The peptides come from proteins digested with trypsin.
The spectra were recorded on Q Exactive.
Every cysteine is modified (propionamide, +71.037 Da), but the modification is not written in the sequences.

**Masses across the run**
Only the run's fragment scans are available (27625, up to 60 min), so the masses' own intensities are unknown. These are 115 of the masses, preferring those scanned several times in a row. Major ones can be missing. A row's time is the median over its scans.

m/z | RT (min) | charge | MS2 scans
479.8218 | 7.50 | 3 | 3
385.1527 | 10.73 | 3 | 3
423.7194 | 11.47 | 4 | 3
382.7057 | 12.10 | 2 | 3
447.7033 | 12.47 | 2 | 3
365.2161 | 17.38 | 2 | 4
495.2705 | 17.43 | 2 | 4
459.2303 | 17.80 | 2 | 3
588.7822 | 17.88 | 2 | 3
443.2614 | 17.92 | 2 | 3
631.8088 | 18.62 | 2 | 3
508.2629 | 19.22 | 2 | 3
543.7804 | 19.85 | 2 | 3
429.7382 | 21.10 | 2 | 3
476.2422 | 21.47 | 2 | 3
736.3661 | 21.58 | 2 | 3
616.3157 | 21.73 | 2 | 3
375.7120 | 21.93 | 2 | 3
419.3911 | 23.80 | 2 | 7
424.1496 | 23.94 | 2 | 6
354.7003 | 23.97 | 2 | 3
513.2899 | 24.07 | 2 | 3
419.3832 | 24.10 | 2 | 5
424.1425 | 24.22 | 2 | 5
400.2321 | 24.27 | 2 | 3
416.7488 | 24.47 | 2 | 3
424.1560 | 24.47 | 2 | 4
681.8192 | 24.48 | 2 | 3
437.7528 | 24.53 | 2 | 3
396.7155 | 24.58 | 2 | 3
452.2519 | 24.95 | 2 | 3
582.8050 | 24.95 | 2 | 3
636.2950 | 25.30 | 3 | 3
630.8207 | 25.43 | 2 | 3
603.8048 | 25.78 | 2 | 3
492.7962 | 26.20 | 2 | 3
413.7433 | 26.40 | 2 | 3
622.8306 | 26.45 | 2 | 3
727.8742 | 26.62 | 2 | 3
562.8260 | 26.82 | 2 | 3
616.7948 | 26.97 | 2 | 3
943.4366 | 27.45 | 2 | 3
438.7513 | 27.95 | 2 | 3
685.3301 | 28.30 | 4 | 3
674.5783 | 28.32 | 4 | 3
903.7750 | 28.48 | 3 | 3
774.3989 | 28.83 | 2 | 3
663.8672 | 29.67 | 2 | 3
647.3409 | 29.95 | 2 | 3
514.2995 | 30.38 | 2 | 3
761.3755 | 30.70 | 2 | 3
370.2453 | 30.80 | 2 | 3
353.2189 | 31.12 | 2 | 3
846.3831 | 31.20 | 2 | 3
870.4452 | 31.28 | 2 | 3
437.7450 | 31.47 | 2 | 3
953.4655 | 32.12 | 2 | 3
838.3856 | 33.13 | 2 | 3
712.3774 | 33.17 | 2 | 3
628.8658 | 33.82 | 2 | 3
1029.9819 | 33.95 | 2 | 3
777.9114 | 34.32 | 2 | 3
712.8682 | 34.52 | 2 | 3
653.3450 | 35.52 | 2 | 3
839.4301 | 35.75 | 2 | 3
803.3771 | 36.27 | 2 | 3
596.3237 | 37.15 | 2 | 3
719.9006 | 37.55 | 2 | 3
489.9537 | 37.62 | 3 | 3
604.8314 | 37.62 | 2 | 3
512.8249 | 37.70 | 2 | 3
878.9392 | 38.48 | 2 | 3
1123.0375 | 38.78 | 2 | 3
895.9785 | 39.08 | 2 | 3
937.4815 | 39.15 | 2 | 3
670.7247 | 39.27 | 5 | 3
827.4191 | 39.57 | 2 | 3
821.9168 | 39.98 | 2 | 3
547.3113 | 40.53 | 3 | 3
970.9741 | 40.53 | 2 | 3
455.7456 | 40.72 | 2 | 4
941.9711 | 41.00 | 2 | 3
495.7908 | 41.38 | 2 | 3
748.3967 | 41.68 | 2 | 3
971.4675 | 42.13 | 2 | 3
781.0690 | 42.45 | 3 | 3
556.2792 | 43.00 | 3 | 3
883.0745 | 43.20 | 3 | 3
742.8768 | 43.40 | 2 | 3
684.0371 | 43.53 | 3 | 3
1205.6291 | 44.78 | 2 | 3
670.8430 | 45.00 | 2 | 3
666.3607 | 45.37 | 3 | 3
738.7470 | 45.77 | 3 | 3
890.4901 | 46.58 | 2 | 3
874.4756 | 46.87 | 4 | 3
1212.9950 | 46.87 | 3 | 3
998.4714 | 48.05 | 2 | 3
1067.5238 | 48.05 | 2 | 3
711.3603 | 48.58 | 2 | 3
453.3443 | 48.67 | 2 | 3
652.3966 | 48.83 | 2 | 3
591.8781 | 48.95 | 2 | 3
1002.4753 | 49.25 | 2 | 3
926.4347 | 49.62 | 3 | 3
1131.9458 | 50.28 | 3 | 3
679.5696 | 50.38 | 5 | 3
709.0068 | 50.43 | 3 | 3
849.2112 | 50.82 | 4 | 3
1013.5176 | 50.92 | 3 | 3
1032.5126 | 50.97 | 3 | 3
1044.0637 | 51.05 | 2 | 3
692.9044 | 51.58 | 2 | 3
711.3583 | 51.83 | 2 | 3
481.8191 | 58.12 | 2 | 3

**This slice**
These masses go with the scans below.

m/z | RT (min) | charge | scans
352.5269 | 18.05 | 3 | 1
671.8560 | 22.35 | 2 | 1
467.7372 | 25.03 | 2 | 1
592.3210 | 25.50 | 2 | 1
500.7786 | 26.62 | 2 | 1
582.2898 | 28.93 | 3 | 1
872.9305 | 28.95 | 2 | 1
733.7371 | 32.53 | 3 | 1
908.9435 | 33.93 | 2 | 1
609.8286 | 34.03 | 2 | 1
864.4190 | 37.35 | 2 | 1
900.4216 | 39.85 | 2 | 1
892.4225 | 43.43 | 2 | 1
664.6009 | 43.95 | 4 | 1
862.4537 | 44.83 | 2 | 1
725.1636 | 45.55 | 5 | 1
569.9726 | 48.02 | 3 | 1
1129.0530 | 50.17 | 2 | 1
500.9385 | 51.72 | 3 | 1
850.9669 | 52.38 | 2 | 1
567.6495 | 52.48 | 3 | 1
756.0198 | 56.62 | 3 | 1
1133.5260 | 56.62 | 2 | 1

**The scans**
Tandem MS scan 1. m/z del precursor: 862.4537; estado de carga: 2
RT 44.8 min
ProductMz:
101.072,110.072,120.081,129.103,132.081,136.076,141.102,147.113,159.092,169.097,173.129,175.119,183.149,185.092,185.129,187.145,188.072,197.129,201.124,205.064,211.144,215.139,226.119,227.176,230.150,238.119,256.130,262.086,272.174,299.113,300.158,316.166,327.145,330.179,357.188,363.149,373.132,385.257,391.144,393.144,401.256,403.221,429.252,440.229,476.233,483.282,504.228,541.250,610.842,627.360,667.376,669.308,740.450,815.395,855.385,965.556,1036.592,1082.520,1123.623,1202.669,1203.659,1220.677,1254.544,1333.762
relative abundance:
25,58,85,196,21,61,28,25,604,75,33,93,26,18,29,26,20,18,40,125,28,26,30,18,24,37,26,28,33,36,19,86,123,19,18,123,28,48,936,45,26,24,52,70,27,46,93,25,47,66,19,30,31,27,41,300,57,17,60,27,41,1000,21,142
Top candidate: M(ox)GWLPSAPQLGANPLR
Conf.: firm, 99%
Annotated peaks: 101.072 -> imm Q, 141.102 -> AP-CO internal, 159.092 -> imm W, 169.097 -> AP internal, 175.119 -> y1, 183.149 -> LP-CO internal, 185.092 -> PS internal, 205.064 -> b2, 211.144 -> LP internal, 226.119 -> PQ internal, 238.119 -> PSA-H2O internal, 256.130 -> PSA internal, 327.145 -> b3-CH4SO, 363.149 -> a3, 373.132 -> b3-H2O, 385.257 -> y3, 391.144 -> b3, 440.229 -> b4-CH4SO, 476.233 -> a4, 483.282 -> y9^2, 504.228 -> b4, 610.842 -> y12^2, 627.360 -> y6, 740.450 -> y7, 965.556 -> y9, 1036.592 -> y10, 1123.623 -> y11, 1202.669 -> y12-H2O, 1203.659 -> y12-NH3, 1220.677 -> y12, 1333.762 -> y13

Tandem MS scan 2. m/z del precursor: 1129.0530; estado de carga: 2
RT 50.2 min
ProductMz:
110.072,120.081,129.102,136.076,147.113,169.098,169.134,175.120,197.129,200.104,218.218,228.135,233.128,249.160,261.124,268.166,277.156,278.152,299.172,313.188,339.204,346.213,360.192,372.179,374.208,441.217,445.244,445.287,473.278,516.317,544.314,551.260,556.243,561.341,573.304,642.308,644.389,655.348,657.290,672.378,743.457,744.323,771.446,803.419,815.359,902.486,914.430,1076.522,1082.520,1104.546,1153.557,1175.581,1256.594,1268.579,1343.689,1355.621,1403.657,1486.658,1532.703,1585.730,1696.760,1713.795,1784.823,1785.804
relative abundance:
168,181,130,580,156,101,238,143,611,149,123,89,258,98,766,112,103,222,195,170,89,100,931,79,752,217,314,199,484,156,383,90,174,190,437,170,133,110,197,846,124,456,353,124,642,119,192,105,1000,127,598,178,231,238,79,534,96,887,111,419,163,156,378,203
Top candidate: VPYIAQVMSDAPAVASTDYMK
Conf.: firm, 99%
Annotated peaks: 129.102 -> y1-H2O, 136.076 -> imm Y, 147.113 -> y1, 169.098 -> AP internal, 169.134 -> a2, 197.129 -> b2, 200.104 -> AQ internal, 228.135 -> QV internal, 249.160 -> YI-CO internal, 261.124 -> y2-NH3, 268.166 -> PAV internal, 277.156 -> YI internal, 278.152 -> y2, 299.172 -> AQV internal, 313.188 -> IAQ internal, 339.204 -> APAV internal, 360.192 -> b3, 374.208 -> PYI internal, 441.217 -> y3, 445.244 -> PYIA internal, 473.278 -> b4, 516.317 -> a5, 544.314 -> b5, 556.243 -> y4, 573.304 -> PYIAQ internal, 655.348 -> b6-NH3, 657.290 -> y5, 672.378 -> b6, 744.323 -> y6, 771.446 -> b7, 815.359 -> y7, 902.486 -> b8, 914.430 -> y8, 1082.520 -> y10, 1104.546 -> b10, 1153.557 -> y11, 1175.581 -> b11, 1268.579 -> y12, 1343.689 -> b13, 1355.621 -> y13, 1486.658 -> y14, 1585.730 -> y15, 1696.760 -> y16-NH3, 1713.795 -> y16, 1784.823 -> y17

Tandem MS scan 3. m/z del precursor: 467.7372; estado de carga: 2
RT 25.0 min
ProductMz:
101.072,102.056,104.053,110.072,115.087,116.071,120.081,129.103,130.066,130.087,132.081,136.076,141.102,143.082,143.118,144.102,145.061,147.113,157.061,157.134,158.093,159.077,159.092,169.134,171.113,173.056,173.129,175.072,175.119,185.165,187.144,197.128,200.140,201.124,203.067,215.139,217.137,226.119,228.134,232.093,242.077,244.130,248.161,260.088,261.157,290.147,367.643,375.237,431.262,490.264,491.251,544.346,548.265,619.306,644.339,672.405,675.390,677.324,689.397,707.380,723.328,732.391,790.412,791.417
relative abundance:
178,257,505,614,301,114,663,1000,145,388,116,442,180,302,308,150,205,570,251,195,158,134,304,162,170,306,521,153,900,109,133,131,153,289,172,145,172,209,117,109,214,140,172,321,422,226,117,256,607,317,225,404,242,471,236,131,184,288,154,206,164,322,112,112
Top candidate: DGSMIGLNK
Conf.: firm, 99%
Annotated peaks: 104.053 -> imm M, 129.103 -> y1-H2O, 130.087 -> y1-NH3, 145.061 -> a2, 147.113 -> y1, 173.056 -> b2, 232.093 -> a3, 242.077 -> b3-H2O, 244.130 -> y2-NH3, 260.088 -> b3, 261.157 -> y2, 431.262 -> y4, 544.346 -> y5, 675.390 -> y6

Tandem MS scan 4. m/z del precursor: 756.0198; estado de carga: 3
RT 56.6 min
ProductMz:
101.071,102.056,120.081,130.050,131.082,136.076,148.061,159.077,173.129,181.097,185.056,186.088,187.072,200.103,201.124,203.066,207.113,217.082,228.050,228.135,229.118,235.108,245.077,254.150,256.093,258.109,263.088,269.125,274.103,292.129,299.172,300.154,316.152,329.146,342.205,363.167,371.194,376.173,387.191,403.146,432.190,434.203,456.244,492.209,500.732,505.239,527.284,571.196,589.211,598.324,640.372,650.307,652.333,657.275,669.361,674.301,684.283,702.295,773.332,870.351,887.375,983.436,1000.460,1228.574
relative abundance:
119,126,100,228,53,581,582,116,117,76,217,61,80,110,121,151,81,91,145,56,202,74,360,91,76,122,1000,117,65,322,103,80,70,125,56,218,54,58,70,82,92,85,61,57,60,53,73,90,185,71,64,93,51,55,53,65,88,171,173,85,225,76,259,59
Top candidate: ASDEGELANLLDAAAYQASIDE
Conf.: firm, 99%
Annotated peaks: 101.071 -> imm Q, 102.056 -> imm E, 130.050 -> y1-H2O, 131.082 -> a2, 136.076 -> imm Y, 148.061 -> y1, 159.077 -> b2, 173.129 -> SI-CO internal, 185.056 -> SD-H2O internal, 186.088 -> AN internal, 187.072 -> EG internal, 200.103 -> QA internal, 201.124 -> SI internal, 203.066 -> SD internal, 207.113 -> AY-CO internal, 228.135 -> NL internal, 229.118 -> LD internal, 235.108 -> AY internal, 245.077 -> y2-H2O, 256.093 -> b3-H2O, 258.109 -> DAA internal, 263.088 -> y2, 274.103 -> b3, 292.129 -> YQ internal, 299.172 -> LAN internal, 300.154 -> GEL internal, 316.152 -> SID internal, 329.146 -> DAAA internal, 342.205 -> LLD internal, 363.167 -> AYQ internal, 371.194 -> GELA internal, 376.173 -> y3, 387.191 -> ASID internal, 403.146 -> b4, 434.203 -> AAYQ internal, 456.244 -> NLLD internal, 571.196 -> b6-H2O, 589.211 -> b6, 674.301 -> a7, 684.283 -> b7-H2O, 702.295 -> b7, 773.332 -> b8, 870.351 -> b9-NH3, 887.375 -> b9, 983.436 -> b10-NH3, 1000.460 -> b10, 1228.574 -> b12

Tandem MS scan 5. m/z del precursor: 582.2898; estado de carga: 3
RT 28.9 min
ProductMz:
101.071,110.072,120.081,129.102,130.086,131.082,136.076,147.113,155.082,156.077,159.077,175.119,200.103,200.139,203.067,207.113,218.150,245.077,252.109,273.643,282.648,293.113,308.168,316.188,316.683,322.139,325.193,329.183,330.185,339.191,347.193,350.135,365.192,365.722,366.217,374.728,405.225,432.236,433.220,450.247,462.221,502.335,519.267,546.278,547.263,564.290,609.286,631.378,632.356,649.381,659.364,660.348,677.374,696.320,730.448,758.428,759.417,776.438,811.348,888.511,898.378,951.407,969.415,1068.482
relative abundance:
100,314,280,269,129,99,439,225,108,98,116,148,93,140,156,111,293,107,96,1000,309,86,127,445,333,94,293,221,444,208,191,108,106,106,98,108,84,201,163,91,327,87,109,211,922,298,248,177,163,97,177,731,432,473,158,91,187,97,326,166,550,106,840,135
Top candidate: QALHNLVASDSFDEAK
Conf.: firm, 99%
Annotated peaks: 101.071 -> a1, 110.072 -> imm H, 120.081 -> imm F, 129.102 -> y1-H2O, 130.086 -> y1-NH3, 131.082 -> AS-CO internal, 147.113 -> y1, 159.077 -> AS internal, 200.103 -> b2, 200.139 -> y2-H2O, 203.067 -> SD internal, 218.150 -> y2, 245.077 -> DE internal, 252.109 -> HN internal, 273.643 -> b5-H2O^2, 282.648 -> b5^2, 329.183 -> y3-H2O, 330.185 -> b6-H2O^2, 339.191 -> b6^2, 347.193 -> y3, 350.135 -> DSF internal, 365.192 -> LHN internal, 432.236 -> b4-H2O, 433.220 -> b4-NH3, 450.247 -> b4, 462.221 -> y4, 546.278 -> b5-H2O, 547.263 -> b5-NH3, 564.290 -> b5, 609.286 -> y5, 649.381 -> a6, 659.364 -> b6-H2O, 660.348 -> b6-NH3, 677.374 -> b6, 696.320 -> y6, 758.428 -> b7-H2O, 759.417 -> b7-NH3, 776.438 -> b7, 811.348 -> y7, 898.378 -> y8, 951.407 -> y9-H2O, 969.415 -> y9, 1068.482 -> y10
Likely interfering peptide: EM(ox)GTVELLTR (2+, m/z 582.80): 175.119 -> y1, 502.335 -> y4, 631.378 -> y5, 730.448 -> y6, 888.511 -> y8

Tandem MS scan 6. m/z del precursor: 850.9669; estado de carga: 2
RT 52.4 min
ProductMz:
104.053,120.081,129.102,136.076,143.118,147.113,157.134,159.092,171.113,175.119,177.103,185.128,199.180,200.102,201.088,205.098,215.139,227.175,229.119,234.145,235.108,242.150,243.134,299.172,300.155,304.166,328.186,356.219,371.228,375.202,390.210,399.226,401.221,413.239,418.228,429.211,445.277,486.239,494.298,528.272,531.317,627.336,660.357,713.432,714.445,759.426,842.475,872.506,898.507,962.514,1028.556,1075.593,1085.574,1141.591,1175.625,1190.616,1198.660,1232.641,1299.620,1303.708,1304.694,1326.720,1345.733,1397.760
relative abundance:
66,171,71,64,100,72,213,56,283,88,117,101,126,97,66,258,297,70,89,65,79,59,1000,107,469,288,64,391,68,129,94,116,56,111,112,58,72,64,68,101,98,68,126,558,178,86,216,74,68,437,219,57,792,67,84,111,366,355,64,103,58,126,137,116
Top candidate: IELLGSSELVELAEAK
Conf.: good, 90%
Annotated peaks: 129.102 -> y1-H2O, 147.113 -> y1, 215.139 -> a2, 243.134 -> b2, 356.219 -> b3, 371.228 -> LLGS internal, 413.239 -> ELLG internal, 418.228 -> y4, 531.317 -> y5, 660.357 -> y6, 759.426 -> y7, 872.506 -> y8, 1175.625 -> y11, 1232.641 -> y12, 1345.733 -> y13
Likely interfering peptide: GFVAQLGWEPLLNTR (2+, m/z 850.96): 175.119 -> y1, 205.098 -> b2, 304.166 -> b3, 375.202 -> b4, 390.210 -> y3, 713.432 -> y6, 842.475 -> y7, 1028.556 -> y8, 1085.574 -> y9, 1198.660 -> y10, 1326.720 -> y11, 1397.760 -> y12

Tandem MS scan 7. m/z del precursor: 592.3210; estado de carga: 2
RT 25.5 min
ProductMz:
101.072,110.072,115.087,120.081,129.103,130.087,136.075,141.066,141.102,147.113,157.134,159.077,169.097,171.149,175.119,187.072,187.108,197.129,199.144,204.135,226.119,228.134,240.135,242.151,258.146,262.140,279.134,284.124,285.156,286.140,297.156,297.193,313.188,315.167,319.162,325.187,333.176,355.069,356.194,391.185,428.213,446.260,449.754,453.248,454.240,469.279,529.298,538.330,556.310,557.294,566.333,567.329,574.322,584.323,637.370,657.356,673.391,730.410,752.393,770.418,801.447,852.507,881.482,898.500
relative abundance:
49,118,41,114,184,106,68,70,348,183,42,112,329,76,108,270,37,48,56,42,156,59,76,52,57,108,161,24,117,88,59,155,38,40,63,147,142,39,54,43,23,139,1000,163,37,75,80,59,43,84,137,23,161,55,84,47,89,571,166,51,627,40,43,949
Top candidate: ADVPAGVQLADK
Conf.: firm, 99%
Annotated peaks: 101.072 -> imm Q, 129.103 -> y1-H2O, 130.087 -> y1-NH3, 141.102 -> PA-CO internal, 147.113 -> y1, 159.077 -> a2, 169.097 -> PA internal, 187.072 -> b2, 197.129 -> VP internal, 226.119 -> PAG internal, 228.134 -> VQ internal, 242.151 -> QL internal, 258.146 -> a3, 262.140 -> y2, 285.156 -> GVQ internal, 286.140 -> b3, 313.188 -> QLA internal, 315.167 -> y3-H2O, 325.187 -> VPAG internal, 333.176 -> y3, 356.194 -> AGVQ internal, 428.213 -> QLAD internal, 446.260 -> y4, 449.754 -> y9^2, 453.248 -> PAGVQ internal, 556.310 -> y5-H2O, 557.294 -> y5-NH3, 566.333 -> PAGVQL internal, 574.322 -> y5, 673.391 -> y6, 730.410 -> y7, 801.447 -> y8, 898.500 -> y9

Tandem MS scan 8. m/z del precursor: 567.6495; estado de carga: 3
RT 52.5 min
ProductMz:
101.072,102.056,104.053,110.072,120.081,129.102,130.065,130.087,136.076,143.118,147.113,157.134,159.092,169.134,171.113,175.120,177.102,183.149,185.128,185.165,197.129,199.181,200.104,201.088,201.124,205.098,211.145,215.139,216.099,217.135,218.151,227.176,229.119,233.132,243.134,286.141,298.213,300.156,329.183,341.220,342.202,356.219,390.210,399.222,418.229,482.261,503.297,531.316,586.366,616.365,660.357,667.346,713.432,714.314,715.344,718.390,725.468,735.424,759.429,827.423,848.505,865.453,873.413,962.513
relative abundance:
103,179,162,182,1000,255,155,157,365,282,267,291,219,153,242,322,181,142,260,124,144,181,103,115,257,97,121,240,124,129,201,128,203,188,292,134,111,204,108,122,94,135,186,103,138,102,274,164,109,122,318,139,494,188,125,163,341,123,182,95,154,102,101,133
Same neutral mass as scan 6, in a different charge state and at about the same time. Shared peaks include that scan's b2, b3, y1, y4, y5, y6 and y7.
Top candidate: IELLGSSELVELAEAK
Conf.: firm, 99%
Annotated peaks: 102.056 -> imm E, 129.102 -> y1-H2O, 130.087 -> y1-NH3, 147.113 -> y1, 201.124 -> y2-NH3, 215.139 -> a2, 218.151 -> y2, 243.134 -> b2, 329.183 -> y3-H2O, 356.219 -> b3, 418.229 -> y4, 531.316 -> y5, 660.357 -> y6, 759.429 -> y7

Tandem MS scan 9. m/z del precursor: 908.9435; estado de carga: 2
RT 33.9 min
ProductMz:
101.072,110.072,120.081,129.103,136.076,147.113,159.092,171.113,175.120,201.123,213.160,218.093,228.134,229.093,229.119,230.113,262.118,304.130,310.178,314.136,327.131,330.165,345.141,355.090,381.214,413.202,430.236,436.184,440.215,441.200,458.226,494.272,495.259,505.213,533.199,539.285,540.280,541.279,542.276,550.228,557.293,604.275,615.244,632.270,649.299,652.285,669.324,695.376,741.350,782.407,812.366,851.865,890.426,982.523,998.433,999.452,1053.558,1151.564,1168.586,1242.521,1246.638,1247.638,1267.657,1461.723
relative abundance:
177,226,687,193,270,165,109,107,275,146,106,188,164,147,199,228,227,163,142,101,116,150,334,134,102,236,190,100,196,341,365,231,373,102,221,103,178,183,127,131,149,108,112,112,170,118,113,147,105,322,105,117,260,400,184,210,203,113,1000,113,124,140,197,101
Top candidate: SSFNNVN(deam)ASISSINAYK
Conf.: firm, 99%
Annotated peaks: 120.081 -> imm F, 129.103 -> y1-H2O, 136.076 -> imm Y, 147.113 -> y1, 304.130 -> b3-H2O, 310.178 -> y2, 381.214 -> y3, 436.184 -> b4, 495.259 -> y4, 533.199 -> b5-NH3, 550.228 -> b5, 632.270 -> b6-NH3, 649.299 -> b6, 695.376 -> y6, 782.407 -> y7, 982.523 -> y9, 1053.558 -> y10, 1151.564 -> y11-NH3, 1168.586 -> y11, 1267.657 -> y12

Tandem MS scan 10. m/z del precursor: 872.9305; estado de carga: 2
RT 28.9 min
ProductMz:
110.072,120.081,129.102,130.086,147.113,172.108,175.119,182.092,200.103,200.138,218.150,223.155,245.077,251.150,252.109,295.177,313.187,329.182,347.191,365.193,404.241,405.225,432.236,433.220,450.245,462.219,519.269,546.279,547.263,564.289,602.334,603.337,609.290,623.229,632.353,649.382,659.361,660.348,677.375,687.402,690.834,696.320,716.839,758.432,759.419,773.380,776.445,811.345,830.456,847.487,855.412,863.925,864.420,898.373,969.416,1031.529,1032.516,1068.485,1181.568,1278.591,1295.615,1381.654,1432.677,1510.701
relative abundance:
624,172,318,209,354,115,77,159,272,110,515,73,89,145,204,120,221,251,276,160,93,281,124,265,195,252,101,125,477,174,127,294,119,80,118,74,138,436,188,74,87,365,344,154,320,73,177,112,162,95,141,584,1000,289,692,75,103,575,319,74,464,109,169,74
The same neutral mass as scan 5, at another charge and at about the same time. The peaks in common include that scan's y3, y4, y5, y6, y7, y8, y9 and y10.
Top candidate: QALHNLVASDSFDEAK
Conf.: firm, 99%
Annotated peaks: 110.072 -> imm H, 120.081 -> imm F, 129.102 -> y1-H2O, 130.086 -> y1-NH3, 147.113 -> y1, 172.108 -> a2, 182.092 -> b2-H2O, 200.103 -> b2, 200.138 -> y2-H2O, 218.150 -> y2, 223.155 -> LH-CO internal, 245.077 -> DE internal, 251.150 -> LH internal, 252.109 -> HN internal, 295.177 -> b3-H2O, 313.187 -> b3, 329.182 -> y3-H2O, 347.191 -> y3, 365.193 -> LHN internal, 432.236 -> b4-H2O, 433.220 -> b4-NH3, 450.245 -> b4, 462.219 -> y4, 546.279 -> b5-H2O, 547.263 -> b5-NH3, 564.289 -> b5, 609.290 -> y5, 649.382 -> a6, 659.361 -> b6-H2O, 660.348 -> b6-NH3, 677.375 -> b6, 690.834 -> b13-H2O^2, 696.320 -> y6, 716.839 -> y13^2, 758.432 -> b7-H2O, 759.419 -> b7-NH3, 773.380 -> y14^2, 776.445 -> b7, 811.345 -> y7, 830.456 -> b8-NH3, 847.487 -> b8, 863.925 -> p-H2O^2, 864.420 -> p-NH3^2, 898.373 -> y8, 969.416 -> y9, 1031.529 -> b10-H2O, 1032.516 -> b10-NH3, 1068.485 -> y10, 1181.568 -> y11, 1278.591 -> y12-NH3, 1295.615 -> y12, 1432.677 -> y13

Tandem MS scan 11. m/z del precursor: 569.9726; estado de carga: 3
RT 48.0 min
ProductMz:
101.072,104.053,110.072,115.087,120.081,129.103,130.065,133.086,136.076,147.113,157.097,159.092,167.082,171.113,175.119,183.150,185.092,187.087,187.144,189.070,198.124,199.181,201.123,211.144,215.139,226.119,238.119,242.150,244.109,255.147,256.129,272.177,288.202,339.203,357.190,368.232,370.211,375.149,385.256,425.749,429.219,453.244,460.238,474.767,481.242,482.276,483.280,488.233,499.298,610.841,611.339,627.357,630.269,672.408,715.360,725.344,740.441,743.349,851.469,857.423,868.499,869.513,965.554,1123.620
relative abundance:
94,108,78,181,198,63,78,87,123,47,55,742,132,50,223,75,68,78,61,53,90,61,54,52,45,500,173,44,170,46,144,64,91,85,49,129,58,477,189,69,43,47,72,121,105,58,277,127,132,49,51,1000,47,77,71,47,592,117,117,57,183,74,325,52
Against scan 1, the neutral mass is about 16.00 Da lighter. Shared peaks include that scan's y1, y3, y6, y7, y9, y9^2, y11 and y12^2. Moved by the same mass: that scan's b2 to 189.070, b3 to 375.149, b4 to 488.233.
Top candidate: MGWLPSAPQLGANPLR
Conf.: firm, 99%
Annotated peaks: 101.072 -> imm Q, 104.053 -> imm M, 157.097 -> PS-CO internal, 159.092 -> imm W, 167.082 -> PS-H2O internal, 171.113 -> LG internal, 175.119 -> y1, 183.150 -> LP-CO internal, 185.092 -> PS internal, 189.070 -> b2, 198.124 -> PQ-CO internal, 211.144 -> LP internal, 226.119 -> PQ internal, 238.119 -> PSA-H2O internal, 242.150 -> QL internal, 244.109 -> GW internal, 256.129 -> PSA internal, 288.202 -> y2, 339.203 -> PQL internal, 357.190 -> GWL internal, 368.232 -> y3-NH3, 370.211 -> QLGA internal, 375.149 -> b3, 385.256 -> y3, 460.238 -> a4, 474.767 -> y9-NH3^2, 481.242 -> PSAPQ internal, 482.276 -> y4-NH3, 483.280 -> y9^2, 488.233 -> b4, 499.298 -> y4, 610.841 -> y12^2, 611.339 -> y12^2+i, 627.357 -> y6, 715.360 -> a7, 725.344 -> b7-H2O, 740.441 -> y7, 743.349 -> b7, 851.469 -> y8-NH3, 868.499 -> y8, 965.554 -> y9, 1123.620 -> y11

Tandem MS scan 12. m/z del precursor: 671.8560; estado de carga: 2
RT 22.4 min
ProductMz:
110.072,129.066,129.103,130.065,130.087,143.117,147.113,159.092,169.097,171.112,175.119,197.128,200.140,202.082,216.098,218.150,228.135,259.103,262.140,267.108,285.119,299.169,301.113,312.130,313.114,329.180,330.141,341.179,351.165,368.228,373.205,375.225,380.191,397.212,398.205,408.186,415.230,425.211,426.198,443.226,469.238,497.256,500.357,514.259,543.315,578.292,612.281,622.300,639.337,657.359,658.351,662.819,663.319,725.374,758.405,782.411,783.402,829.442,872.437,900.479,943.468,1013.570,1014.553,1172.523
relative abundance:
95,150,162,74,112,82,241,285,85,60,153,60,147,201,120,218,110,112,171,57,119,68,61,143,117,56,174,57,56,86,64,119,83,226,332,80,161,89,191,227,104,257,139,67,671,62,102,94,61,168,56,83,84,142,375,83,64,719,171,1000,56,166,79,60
Top candidate: AGSNLAATNPALDK
Conf.: firm, 99%
Annotated peaks: 129.066 -> b2, 129.103 -> y1-H2O, 130.087 -> y1-NH3, 147.113 -> y1, 169.097 -> PA internal, 200.140 -> NL-CO internal, 202.082 -> SN internal, 216.098 -> b3, 228.135 -> NL internal, 259.103 -> GSN internal, 262.140 -> y2, 312.130 -> b4-H2O, 313.114 -> b4-NH3, 330.141 -> b4, 375.225 -> y3, 397.212 -> PALD internal, 415.230 -> a5, 425.211 -> b5-H2O, 426.198 -> b5-NH3, 443.226 -> b5, 514.259 -> b6, 543.315 -> y5, 657.359 -> y6, 758.405 -> y7, 829.442 -> y8, 900.479 -> y9, 1013.570 -> y10

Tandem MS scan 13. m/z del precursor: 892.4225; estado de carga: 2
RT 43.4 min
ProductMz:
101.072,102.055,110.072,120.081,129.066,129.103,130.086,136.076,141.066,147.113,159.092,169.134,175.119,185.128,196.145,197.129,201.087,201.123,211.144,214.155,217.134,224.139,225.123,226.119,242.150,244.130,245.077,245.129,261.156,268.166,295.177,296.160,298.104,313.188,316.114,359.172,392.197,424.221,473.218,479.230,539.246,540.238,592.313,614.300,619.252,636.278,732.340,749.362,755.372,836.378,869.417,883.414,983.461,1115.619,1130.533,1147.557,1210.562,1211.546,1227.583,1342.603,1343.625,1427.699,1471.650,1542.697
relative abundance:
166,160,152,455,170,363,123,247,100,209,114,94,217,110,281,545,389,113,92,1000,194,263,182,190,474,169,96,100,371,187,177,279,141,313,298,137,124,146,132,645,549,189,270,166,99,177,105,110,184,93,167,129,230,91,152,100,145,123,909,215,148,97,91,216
Top candidate: QLAEDPFNNYLSMNK
Conf.: firm, 99%
Annotated peaks: 101.072 -> a1, 102.055 -> imm E, 120.081 -> imm F, 129.103 -> y1-H2O, 130.086 -> y1-NH3, 136.076 -> imm Y, 147.113 -> y1, 185.128 -> LA internal, 201.087 -> AE internal, 201.123 -> LS internal, 214.155 -> a2, 217.134 -> PF-CO internal, 224.139 -> b2-H2O, 225.123 -> b2-NH3, 242.150 -> b2, 244.130 -> y2-NH3, 245.077 -> ED internal, 245.129 -> PF internal, 261.156 -> y2, 295.177 -> b3-H2O, 296.160 -> b3-NH3, 298.104 -> AED-H2O internal, 313.188 -> b3, 316.114 -> AED internal, 359.172 -> PFN internal, 392.197 -> y3, 424.221 -> b4-H2O, 473.218 -> PFNN internal, 479.230 -> y4, 539.246 -> b5-H2O, 592.313 -> y5, 614.300 -> y10^2, 636.278 -> PFNNY internal, 749.362 -> PFNNYL internal, 755.372 -> y6, 869.417 -> y7, 883.414 -> p-H2O^2, 983.461 -> y8, 1130.533 -> y9, 1210.562 -> y10-NH3, 1227.583 -> y10, 1342.603 -> y11, 1471.650 -> y12, 1542.697 -> y13

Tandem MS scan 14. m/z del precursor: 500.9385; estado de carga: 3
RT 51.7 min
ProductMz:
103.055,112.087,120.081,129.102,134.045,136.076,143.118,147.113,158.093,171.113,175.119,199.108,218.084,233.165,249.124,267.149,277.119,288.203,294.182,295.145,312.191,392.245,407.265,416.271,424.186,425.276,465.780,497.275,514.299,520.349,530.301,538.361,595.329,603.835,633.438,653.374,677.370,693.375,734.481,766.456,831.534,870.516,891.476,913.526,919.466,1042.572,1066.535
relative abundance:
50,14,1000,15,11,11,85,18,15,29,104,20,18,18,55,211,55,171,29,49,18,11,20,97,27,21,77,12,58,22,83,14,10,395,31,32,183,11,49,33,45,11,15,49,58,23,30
Top candidate: FFFEFIRPELR
Conf.: firm, 98%
Annotated peaks: 112.087 -> imm R-NH3, 120.081 -> imm F, 158.093 -> y1-NH3, 175.119 -> y1, 249.124 -> FE-CO internal, 267.149 -> a2, 277.119 -> FE internal, 288.203 -> y2, 295.145 -> b2, 392.245 -> y6^2, 424.186 -> FFE internal, 465.780 -> y7^2, 497.275 -> y4-NH3, 514.299 -> y4, 530.301 -> y8^2, 603.835 -> y9^2, 653.374 -> y5-NH3, 677.370 -> y10^2, 766.456 -> y6-NH3, 913.526 -> y7-NH3, 1042.572 -> y8-NH3
Likely interfering peptide: GIPTLLLFK (2+, m/z 501.32): 147.113 -> y1, 171.113 -> b2, 294.182 -> y2, 407.265 -> y3, 520.349 -> y4, 633.438 -> y5, 734.481 -> y6, 831.534 -> y7

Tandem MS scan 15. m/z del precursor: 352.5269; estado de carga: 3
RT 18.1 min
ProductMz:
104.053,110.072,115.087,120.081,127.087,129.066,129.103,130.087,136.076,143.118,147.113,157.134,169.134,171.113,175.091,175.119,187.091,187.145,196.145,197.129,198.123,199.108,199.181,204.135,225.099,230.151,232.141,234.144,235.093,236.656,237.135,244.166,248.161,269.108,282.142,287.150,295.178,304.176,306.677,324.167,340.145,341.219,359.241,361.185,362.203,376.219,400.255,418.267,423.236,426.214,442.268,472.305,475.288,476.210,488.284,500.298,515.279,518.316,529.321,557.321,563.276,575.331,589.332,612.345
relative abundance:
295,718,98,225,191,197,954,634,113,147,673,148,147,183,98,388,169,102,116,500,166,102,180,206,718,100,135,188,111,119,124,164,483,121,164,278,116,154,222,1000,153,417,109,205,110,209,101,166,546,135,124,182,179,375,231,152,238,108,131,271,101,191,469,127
Top candidate: QIAMHVAASK
Conf.: firm, 99%
Annotated peaks: 104.053 -> imm M, 110.072 -> imm H, 129.103 -> y1-H2O, 130.087 -> y1-NH3, 147.113 -> y1, 234.144 -> y2, 282.142 -> b5-H2O^2, 295.178 -> b3-H2O, 306.677 -> y6^2, 340.145 -> AMH internal, 376.219 -> y4, 426.214 -> b4-H2O, 475.288 -> y5, 563.276 -> b5-H2O, 612.345 -> y6

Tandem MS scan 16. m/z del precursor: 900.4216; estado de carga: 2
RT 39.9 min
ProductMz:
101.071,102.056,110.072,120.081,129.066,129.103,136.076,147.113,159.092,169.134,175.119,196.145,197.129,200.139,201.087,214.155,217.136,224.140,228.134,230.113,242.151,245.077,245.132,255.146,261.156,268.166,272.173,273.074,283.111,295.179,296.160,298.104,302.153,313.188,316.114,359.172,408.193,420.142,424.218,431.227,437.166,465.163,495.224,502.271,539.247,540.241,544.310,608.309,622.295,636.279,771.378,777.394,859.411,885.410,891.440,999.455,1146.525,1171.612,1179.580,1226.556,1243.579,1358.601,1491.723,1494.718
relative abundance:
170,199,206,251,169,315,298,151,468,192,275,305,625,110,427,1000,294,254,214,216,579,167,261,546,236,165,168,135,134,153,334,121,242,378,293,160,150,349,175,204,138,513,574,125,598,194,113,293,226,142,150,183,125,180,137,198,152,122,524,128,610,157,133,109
Compared with scan 13, this peptide measures about 16.00 Da heavier. Recurring here: scan 13's b2, b3, y1 and y2. Shifted by that mass: that scan's y3 to 408.193, y4 to 495.224, y5 to 608.309, y6 to 771.378, y7 to 885.410.
Top candidate: QLAEDPFNNYLSM(ox)NK
Conf.: firm, 99%
Annotated peaks: 101.071 -> a1, 102.056 -> imm E, 120.081 -> imm F, 129.103 -> y1-H2O, 136.076 -> imm Y, 147.113 -> y1, 201.087 -> AE internal, 214.155 -> a2, 224.140 -> b2-H2O, 242.151 -> b2, 245.077 -> ED internal, 261.156 -> y2, 295.179 -> b3-H2O, 296.160 -> b3-NH3, 298.104 -> AED-H2O internal, 313.188 -> b3, 316.114 -> AED internal, 359.172 -> PFN internal, 408.193 -> y3, 424.218 -> b4-H2O, 431.227 -> y4-CH4SO, 495.224 -> y4, 539.247 -> b5-H2O, 544.310 -> y5-CH4SO, 608.309 -> y5, 622.295 -> y10^2, 636.279 -> PFNNY internal, 771.378 -> y6, 885.410 -> y7, 999.455 -> y8, 1146.525 -> y9, 1179.580 -> y10-CH4SO, 1226.556 -> y10-NH3, 1243.579 -> y10, 1358.601 -> y11

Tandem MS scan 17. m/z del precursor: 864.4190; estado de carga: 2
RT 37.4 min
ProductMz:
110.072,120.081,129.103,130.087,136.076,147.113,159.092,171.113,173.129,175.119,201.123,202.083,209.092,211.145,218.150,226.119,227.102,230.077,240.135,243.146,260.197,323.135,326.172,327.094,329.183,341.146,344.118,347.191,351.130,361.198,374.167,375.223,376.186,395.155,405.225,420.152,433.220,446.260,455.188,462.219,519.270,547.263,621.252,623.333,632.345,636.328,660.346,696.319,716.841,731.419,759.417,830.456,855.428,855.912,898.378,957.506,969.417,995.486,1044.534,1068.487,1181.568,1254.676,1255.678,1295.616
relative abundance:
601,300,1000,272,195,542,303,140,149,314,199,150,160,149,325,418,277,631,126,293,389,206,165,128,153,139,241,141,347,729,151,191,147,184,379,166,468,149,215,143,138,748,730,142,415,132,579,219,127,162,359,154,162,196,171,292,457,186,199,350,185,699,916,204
Against scan 10, the neutral mass is about 17.02 Da lighter. Recurring here: that scan's y4, y6, y8, y9, y10, y11, y12 and y13^2. Shifted by that mass: scan 10's b4 to 433.220, b5 to 547.263, b6 to 660.346, b7 to 759.417, b8 to 830.456.
Top candidate: (pyro)-QALHNLVASDSFDEAK
Conf.: firm, 99%
Annotated peaks: 110.072 -> imm H, 120.081 -> imm F, 129.103 -> y1-H2O, 130.087 -> y1-NH3, 147.113 -> y1, 201.123 -> y2-NH3, 218.150 -> y2, 329.183 -> y3-H2O, 347.191 -> y3, 405.225 -> a4, 433.220 -> b4, 462.219 -> y4, 519.270 -> a5, 547.263 -> b5, 660.346 -> b6, 696.319 -> y6, 716.841 -> y13^2, 731.419 -> a7, 759.417 -> b7, 830.456 -> b8, 855.912 -> p-NH3^2, 898.378 -> y8, 969.417 -> y9, 1068.487 -> y10, 1181.568 -> y11, 1295.616 -> y12

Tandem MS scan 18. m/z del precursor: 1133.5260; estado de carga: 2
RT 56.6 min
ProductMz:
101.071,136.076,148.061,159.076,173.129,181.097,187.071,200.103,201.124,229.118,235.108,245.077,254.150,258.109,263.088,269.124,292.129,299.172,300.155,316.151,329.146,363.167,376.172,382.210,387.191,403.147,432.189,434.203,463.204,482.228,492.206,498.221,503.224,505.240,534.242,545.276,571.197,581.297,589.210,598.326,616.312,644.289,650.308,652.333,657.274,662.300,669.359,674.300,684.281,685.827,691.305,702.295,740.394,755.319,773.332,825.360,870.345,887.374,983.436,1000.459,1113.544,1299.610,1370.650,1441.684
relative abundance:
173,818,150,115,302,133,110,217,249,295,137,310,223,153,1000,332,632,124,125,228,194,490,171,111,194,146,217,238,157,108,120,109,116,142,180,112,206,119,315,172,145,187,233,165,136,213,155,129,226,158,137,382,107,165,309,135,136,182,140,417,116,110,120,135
The same neutral mass as scan 4, at another charge and at about the same time. Shared peaks include scan 4's b6, b7, b8, b9, b10, y1, y2 and y3.
Top candidate: ASDEGELANLLDAAAYQASIDE
Conf.: firm, 99%
Annotated peaks: 101.071 -> imm Q, 136.076 -> imm Y, 148.061 -> y1, 159.076 -> b2, 173.129 -> SI-CO internal, 187.071 -> EG internal, 200.103 -> QA internal, 201.124 -> SI internal, 229.118 -> LD internal, 235.108 -> AY internal, 245.077 -> y2-H2O, 258.109 -> DAA internal, 263.088 -> y2, 292.129 -> YQ internal, 299.172 -> LAN internal, 300.155 -> GEL internal, 316.151 -> SID internal, 329.146 -> DAAA internal, 363.167 -> AYQ internal, 376.172 -> y3, 387.191 -> ASID internal, 403.147 -> b4, 434.203 -> AAYQ internal, 463.204 -> y4, 534.242 -> y5, 571.197 -> b6-H2O, 589.210 -> b6, 644.289 -> y6-H2O, 662.300 -> y6, 674.300 -> a7, 684.281 -> b7-H2O, 702.295 -> b7, 755.319 -> b8-H2O, 773.332 -> b8, 825.360 -> y7, 870.345 -> b9-NH3, 887.374 -> b9, 983.436 -> b10-NH3, 1000.459 -> b10, 1113.544 -> b11, 1299.610 -> b13, 1370.650 -> b14, 1441.684 -> b15

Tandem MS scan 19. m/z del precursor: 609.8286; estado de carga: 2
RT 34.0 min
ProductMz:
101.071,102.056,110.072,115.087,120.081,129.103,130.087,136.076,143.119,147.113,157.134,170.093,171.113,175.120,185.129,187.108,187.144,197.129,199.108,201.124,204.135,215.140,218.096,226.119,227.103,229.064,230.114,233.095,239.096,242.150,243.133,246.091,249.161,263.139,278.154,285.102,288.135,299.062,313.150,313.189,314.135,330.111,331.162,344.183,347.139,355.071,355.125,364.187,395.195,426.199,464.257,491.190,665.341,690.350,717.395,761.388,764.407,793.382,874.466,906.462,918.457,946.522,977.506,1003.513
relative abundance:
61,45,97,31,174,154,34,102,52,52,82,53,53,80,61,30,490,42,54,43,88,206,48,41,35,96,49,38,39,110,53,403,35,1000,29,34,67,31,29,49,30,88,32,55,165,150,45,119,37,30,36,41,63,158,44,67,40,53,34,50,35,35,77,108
Top candidate: TIELAPESVMK picked at isotope +1
Conf.: tentative, 50%
Alternatives: TLELAPESVMK picked at isotope +1 (tentative, 50%)
The sequence fits with Ile and with Leu.
Annotated peaks, taking the likeliest candidate: 102.056 -> imm E, 129.103 -> y1-H2O, 130.087 -> y1-NH3, 147.113 -> y1, 187.144 -> a2, 197.129 -> b2-H2O, 215.140 -> b2, 278.154 -> y2, 314.135 -> PES internal, 344.183 -> b3, 464.257 -> y4, 690.350 -> y6, 761.388 -> y7, 874.466 -> y8, 1003.513 -> y9

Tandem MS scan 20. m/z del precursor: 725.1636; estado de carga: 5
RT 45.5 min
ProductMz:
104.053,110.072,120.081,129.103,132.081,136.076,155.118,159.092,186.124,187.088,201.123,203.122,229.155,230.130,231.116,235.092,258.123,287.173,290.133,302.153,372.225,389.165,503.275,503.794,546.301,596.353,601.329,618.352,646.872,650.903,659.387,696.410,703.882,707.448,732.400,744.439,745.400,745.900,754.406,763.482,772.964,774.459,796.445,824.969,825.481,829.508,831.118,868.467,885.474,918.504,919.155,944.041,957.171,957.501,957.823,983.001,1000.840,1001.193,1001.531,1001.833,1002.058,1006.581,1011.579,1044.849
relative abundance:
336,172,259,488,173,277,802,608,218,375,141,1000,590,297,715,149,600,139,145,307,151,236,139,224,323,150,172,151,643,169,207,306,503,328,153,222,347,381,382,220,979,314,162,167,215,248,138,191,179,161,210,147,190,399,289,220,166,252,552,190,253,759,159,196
Top candidate: VMAWMMDTYSMNHGTTITGVVTGKPIHLGGSLGR picked at isotope +3
Conf.: good, 85%
Annotated peaks: 104.053 -> imm M, 110.072 -> imm H, 136.076 -> imm Y, 159.092 -> imm W, 203.122 -> a2, 231.116 -> b2, 287.173 -> TGK internal, 302.153 -> b3, 389.165 -> MAW internal, 503.794 -> y10^2, 546.301 -> y6, 596.353 -> y12^2, 646.872 -> y13^2, 659.387 -> y7, 696.410 -> y14^2, 774.459 -> y16^2, 796.445 -> y8, 1000.840 -> y29^3, 1006.581 -> y10

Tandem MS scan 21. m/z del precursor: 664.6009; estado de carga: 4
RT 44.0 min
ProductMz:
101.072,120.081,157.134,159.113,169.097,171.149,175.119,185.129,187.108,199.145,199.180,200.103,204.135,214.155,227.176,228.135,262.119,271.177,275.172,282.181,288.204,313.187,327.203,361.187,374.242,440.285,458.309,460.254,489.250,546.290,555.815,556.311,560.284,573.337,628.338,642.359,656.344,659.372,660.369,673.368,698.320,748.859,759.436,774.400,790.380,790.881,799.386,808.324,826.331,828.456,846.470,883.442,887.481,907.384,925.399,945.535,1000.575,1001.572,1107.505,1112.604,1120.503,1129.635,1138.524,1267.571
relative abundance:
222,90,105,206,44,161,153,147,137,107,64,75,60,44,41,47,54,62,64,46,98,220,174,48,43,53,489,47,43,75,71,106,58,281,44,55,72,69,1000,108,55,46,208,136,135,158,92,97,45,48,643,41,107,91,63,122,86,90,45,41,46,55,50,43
Top candidate: IAQFNVVSEAHNEGTIVSVSDGIIR
Conf.: firm, 99%
Annotated peaks: 101.072 -> imm Q, 120.081 -> imm F, 157.134 -> a2, 159.113 -> VS-CO internal, 169.097 -> VS-H2O internal, 171.149 -> VV-CO internal, 175.119 -> y1, 185.129 -> b2, 187.108 -> VS internal, 199.145 -> VV internal, 199.180 -> II-CO internal, 200.103 -> AQ internal, 227.176 -> II internal, 262.119 -> FN internal, 271.177 -> y2-NH3, 288.204 -> y2, 313.187 -> b3, 361.187 -> FNV internal, 458.309 -> y4, 460.254 -> b4, 489.250 -> QFNV internal, 556.311 -> y5-NH3, 573.337 -> y5, 642.359 -> y6-H2O, 656.344 -> b6-NH3, 660.369 -> y6, 673.368 -> b6, 748.859 -> b14^2, 759.436 -> y7, 790.380 -> b15-H2O^2, 790.881 -> b15-H2O^2+i, 799.386 -> b15^2, 828.456 -> y8-H2O, 846.470 -> y8, 945.535 -> y9

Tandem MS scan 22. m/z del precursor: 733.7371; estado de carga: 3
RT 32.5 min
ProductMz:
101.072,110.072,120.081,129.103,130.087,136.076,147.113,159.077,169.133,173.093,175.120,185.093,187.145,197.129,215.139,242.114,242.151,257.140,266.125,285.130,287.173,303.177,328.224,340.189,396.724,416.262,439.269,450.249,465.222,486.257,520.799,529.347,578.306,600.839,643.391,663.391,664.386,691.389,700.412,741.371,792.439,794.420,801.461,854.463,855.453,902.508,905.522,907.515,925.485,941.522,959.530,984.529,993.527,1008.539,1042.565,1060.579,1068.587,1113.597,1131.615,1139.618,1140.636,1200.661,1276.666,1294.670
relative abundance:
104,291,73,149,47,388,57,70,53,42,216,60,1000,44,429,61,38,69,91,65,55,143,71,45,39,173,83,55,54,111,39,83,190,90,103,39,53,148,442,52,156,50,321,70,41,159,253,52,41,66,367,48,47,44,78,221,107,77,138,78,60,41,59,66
Top candidate: TILAQHQLYATGTTGNLIQR
Conf.: tentative, 50%
Alternatives: TLLAQHQLYATGTTGNLIQR (tentative, 50%)
The sequence fits with Ile and with Leu.
Annotated peaks, taking the likeliest candidate: 101.072 -> imm Q, 110.072 -> imm H, 136.076 -> imm Y, 159.077 -> TG internal, 173.093 -> AT internal, 175.120 -> y1, 187.145 -> a2, 197.129 -> b2-H2O, 215.139 -> b2, 242.151 -> QL internal, 266.125 -> QH internal, 303.177 -> y2, 328.224 -> b3, 396.724 -> b7^2, 416.262 -> y3, 450.249 -> LAQH internal, 465.222 -> AQHQ internal, 529.347 -> y4, 643.391 -> y5, 664.386 -> b6, 700.412 -> y6, 792.439 -> b7, 801.461 -> y7, 902.508 -> y8, 905.522 -> b8, 941.522 -> y9-H2O, 959.530 -> y9, 984.529 -> y18-NH3^2, 1042.565 -> y10-H2O, 1060.579 -> y10, 1068.587 -> b9, 1113.597 -> y11-H2O, 1131.615 -> y11, 1139.618 -> b10, 1276.666 -> y12-H2O, 1294.670 -> y12

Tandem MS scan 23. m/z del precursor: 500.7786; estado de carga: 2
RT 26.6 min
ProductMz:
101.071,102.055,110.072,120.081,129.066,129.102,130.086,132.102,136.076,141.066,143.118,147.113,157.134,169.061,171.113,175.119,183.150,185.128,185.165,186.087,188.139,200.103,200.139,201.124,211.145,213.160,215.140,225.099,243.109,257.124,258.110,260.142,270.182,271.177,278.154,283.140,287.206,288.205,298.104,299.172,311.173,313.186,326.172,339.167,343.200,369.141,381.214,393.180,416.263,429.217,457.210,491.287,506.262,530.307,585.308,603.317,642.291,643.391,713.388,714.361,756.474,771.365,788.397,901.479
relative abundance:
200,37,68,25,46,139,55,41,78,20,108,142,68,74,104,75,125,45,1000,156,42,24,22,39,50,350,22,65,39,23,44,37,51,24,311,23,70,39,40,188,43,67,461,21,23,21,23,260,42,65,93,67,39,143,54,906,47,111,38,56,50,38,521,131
Top candidate: VLGQPIDMK
Conf.: firm, 99%
Annotated peaks: 101.071 -> imm Q, 129.102 -> y1-H2O, 130.086 -> y1-NH3, 143.118 -> LG-CO internal, 147.113 -> y1, 171.113 -> LG internal, 183.150 -> PI-CO internal, 185.165 -> a2, 186.087 -> GQ internal, 211.145 -> PI internal, 213.160 -> b2, 260.142 -> y2-H2O, 270.182 -> b3, 278.154 -> y2, 283.140 -> GQP internal, 299.172 -> LGQ internal, 326.172 -> PID internal, 381.214 -> b4-NH3, 393.180 -> y3, 457.210 -> PIDM internal, 506.262 -> y4, 585.308 -> y5-H2O, 603.317 -> y5, 771.365 -> y7-NH3, 788.397 -> y7, 901.479 -> y8

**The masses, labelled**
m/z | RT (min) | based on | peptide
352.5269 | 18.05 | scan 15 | QIAMHVAASK
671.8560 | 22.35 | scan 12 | AGSNLAATNPALDK
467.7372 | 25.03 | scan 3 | DGSMIGLNK
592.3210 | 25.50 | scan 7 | ADVPAGVQLADK
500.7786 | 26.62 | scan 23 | VLGQPIDMK
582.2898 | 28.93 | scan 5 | QALHNLVASDSFDEAK
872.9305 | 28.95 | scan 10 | QALHNLVASDSFDEAK
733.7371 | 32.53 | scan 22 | TILAQHQLYATGTTGNLIQR (I or L uncertain)
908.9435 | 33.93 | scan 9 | SSFNNVN(deam)ASISSINAYK
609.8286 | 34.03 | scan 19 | TIELAPESVMK picked at isotope +1 (I or L uncertain)
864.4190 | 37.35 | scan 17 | (pyro)-QALHNLVASDSFDEAK
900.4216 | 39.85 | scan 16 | QLAEDPFNNYLSM(ox)NK
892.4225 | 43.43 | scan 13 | QLAEDPFNNYLSMNK
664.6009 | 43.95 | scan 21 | IAQFNVVSEAHNEGTIVSVSDGIIR
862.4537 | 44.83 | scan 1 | M(ox)GWLPSAPQLGANPLR
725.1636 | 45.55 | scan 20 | VMAWMMDTYSMNHGTTITGVVTGKPIHLGGSLGR picked at isotope +3
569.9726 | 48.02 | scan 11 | MGWLPSAPQLGANPLR
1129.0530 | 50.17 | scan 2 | VPYIAQVMSDAPAVASTDYMK
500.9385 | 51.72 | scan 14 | FFFEFIRPELR
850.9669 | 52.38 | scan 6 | IELLGSSELVELAEAK
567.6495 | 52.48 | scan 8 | IELLGSSELVELAEAK
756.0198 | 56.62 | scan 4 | ASDEGELANLLDAAAYQASIDE
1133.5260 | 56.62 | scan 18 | ASDEGELANLLDAAAYQASIDE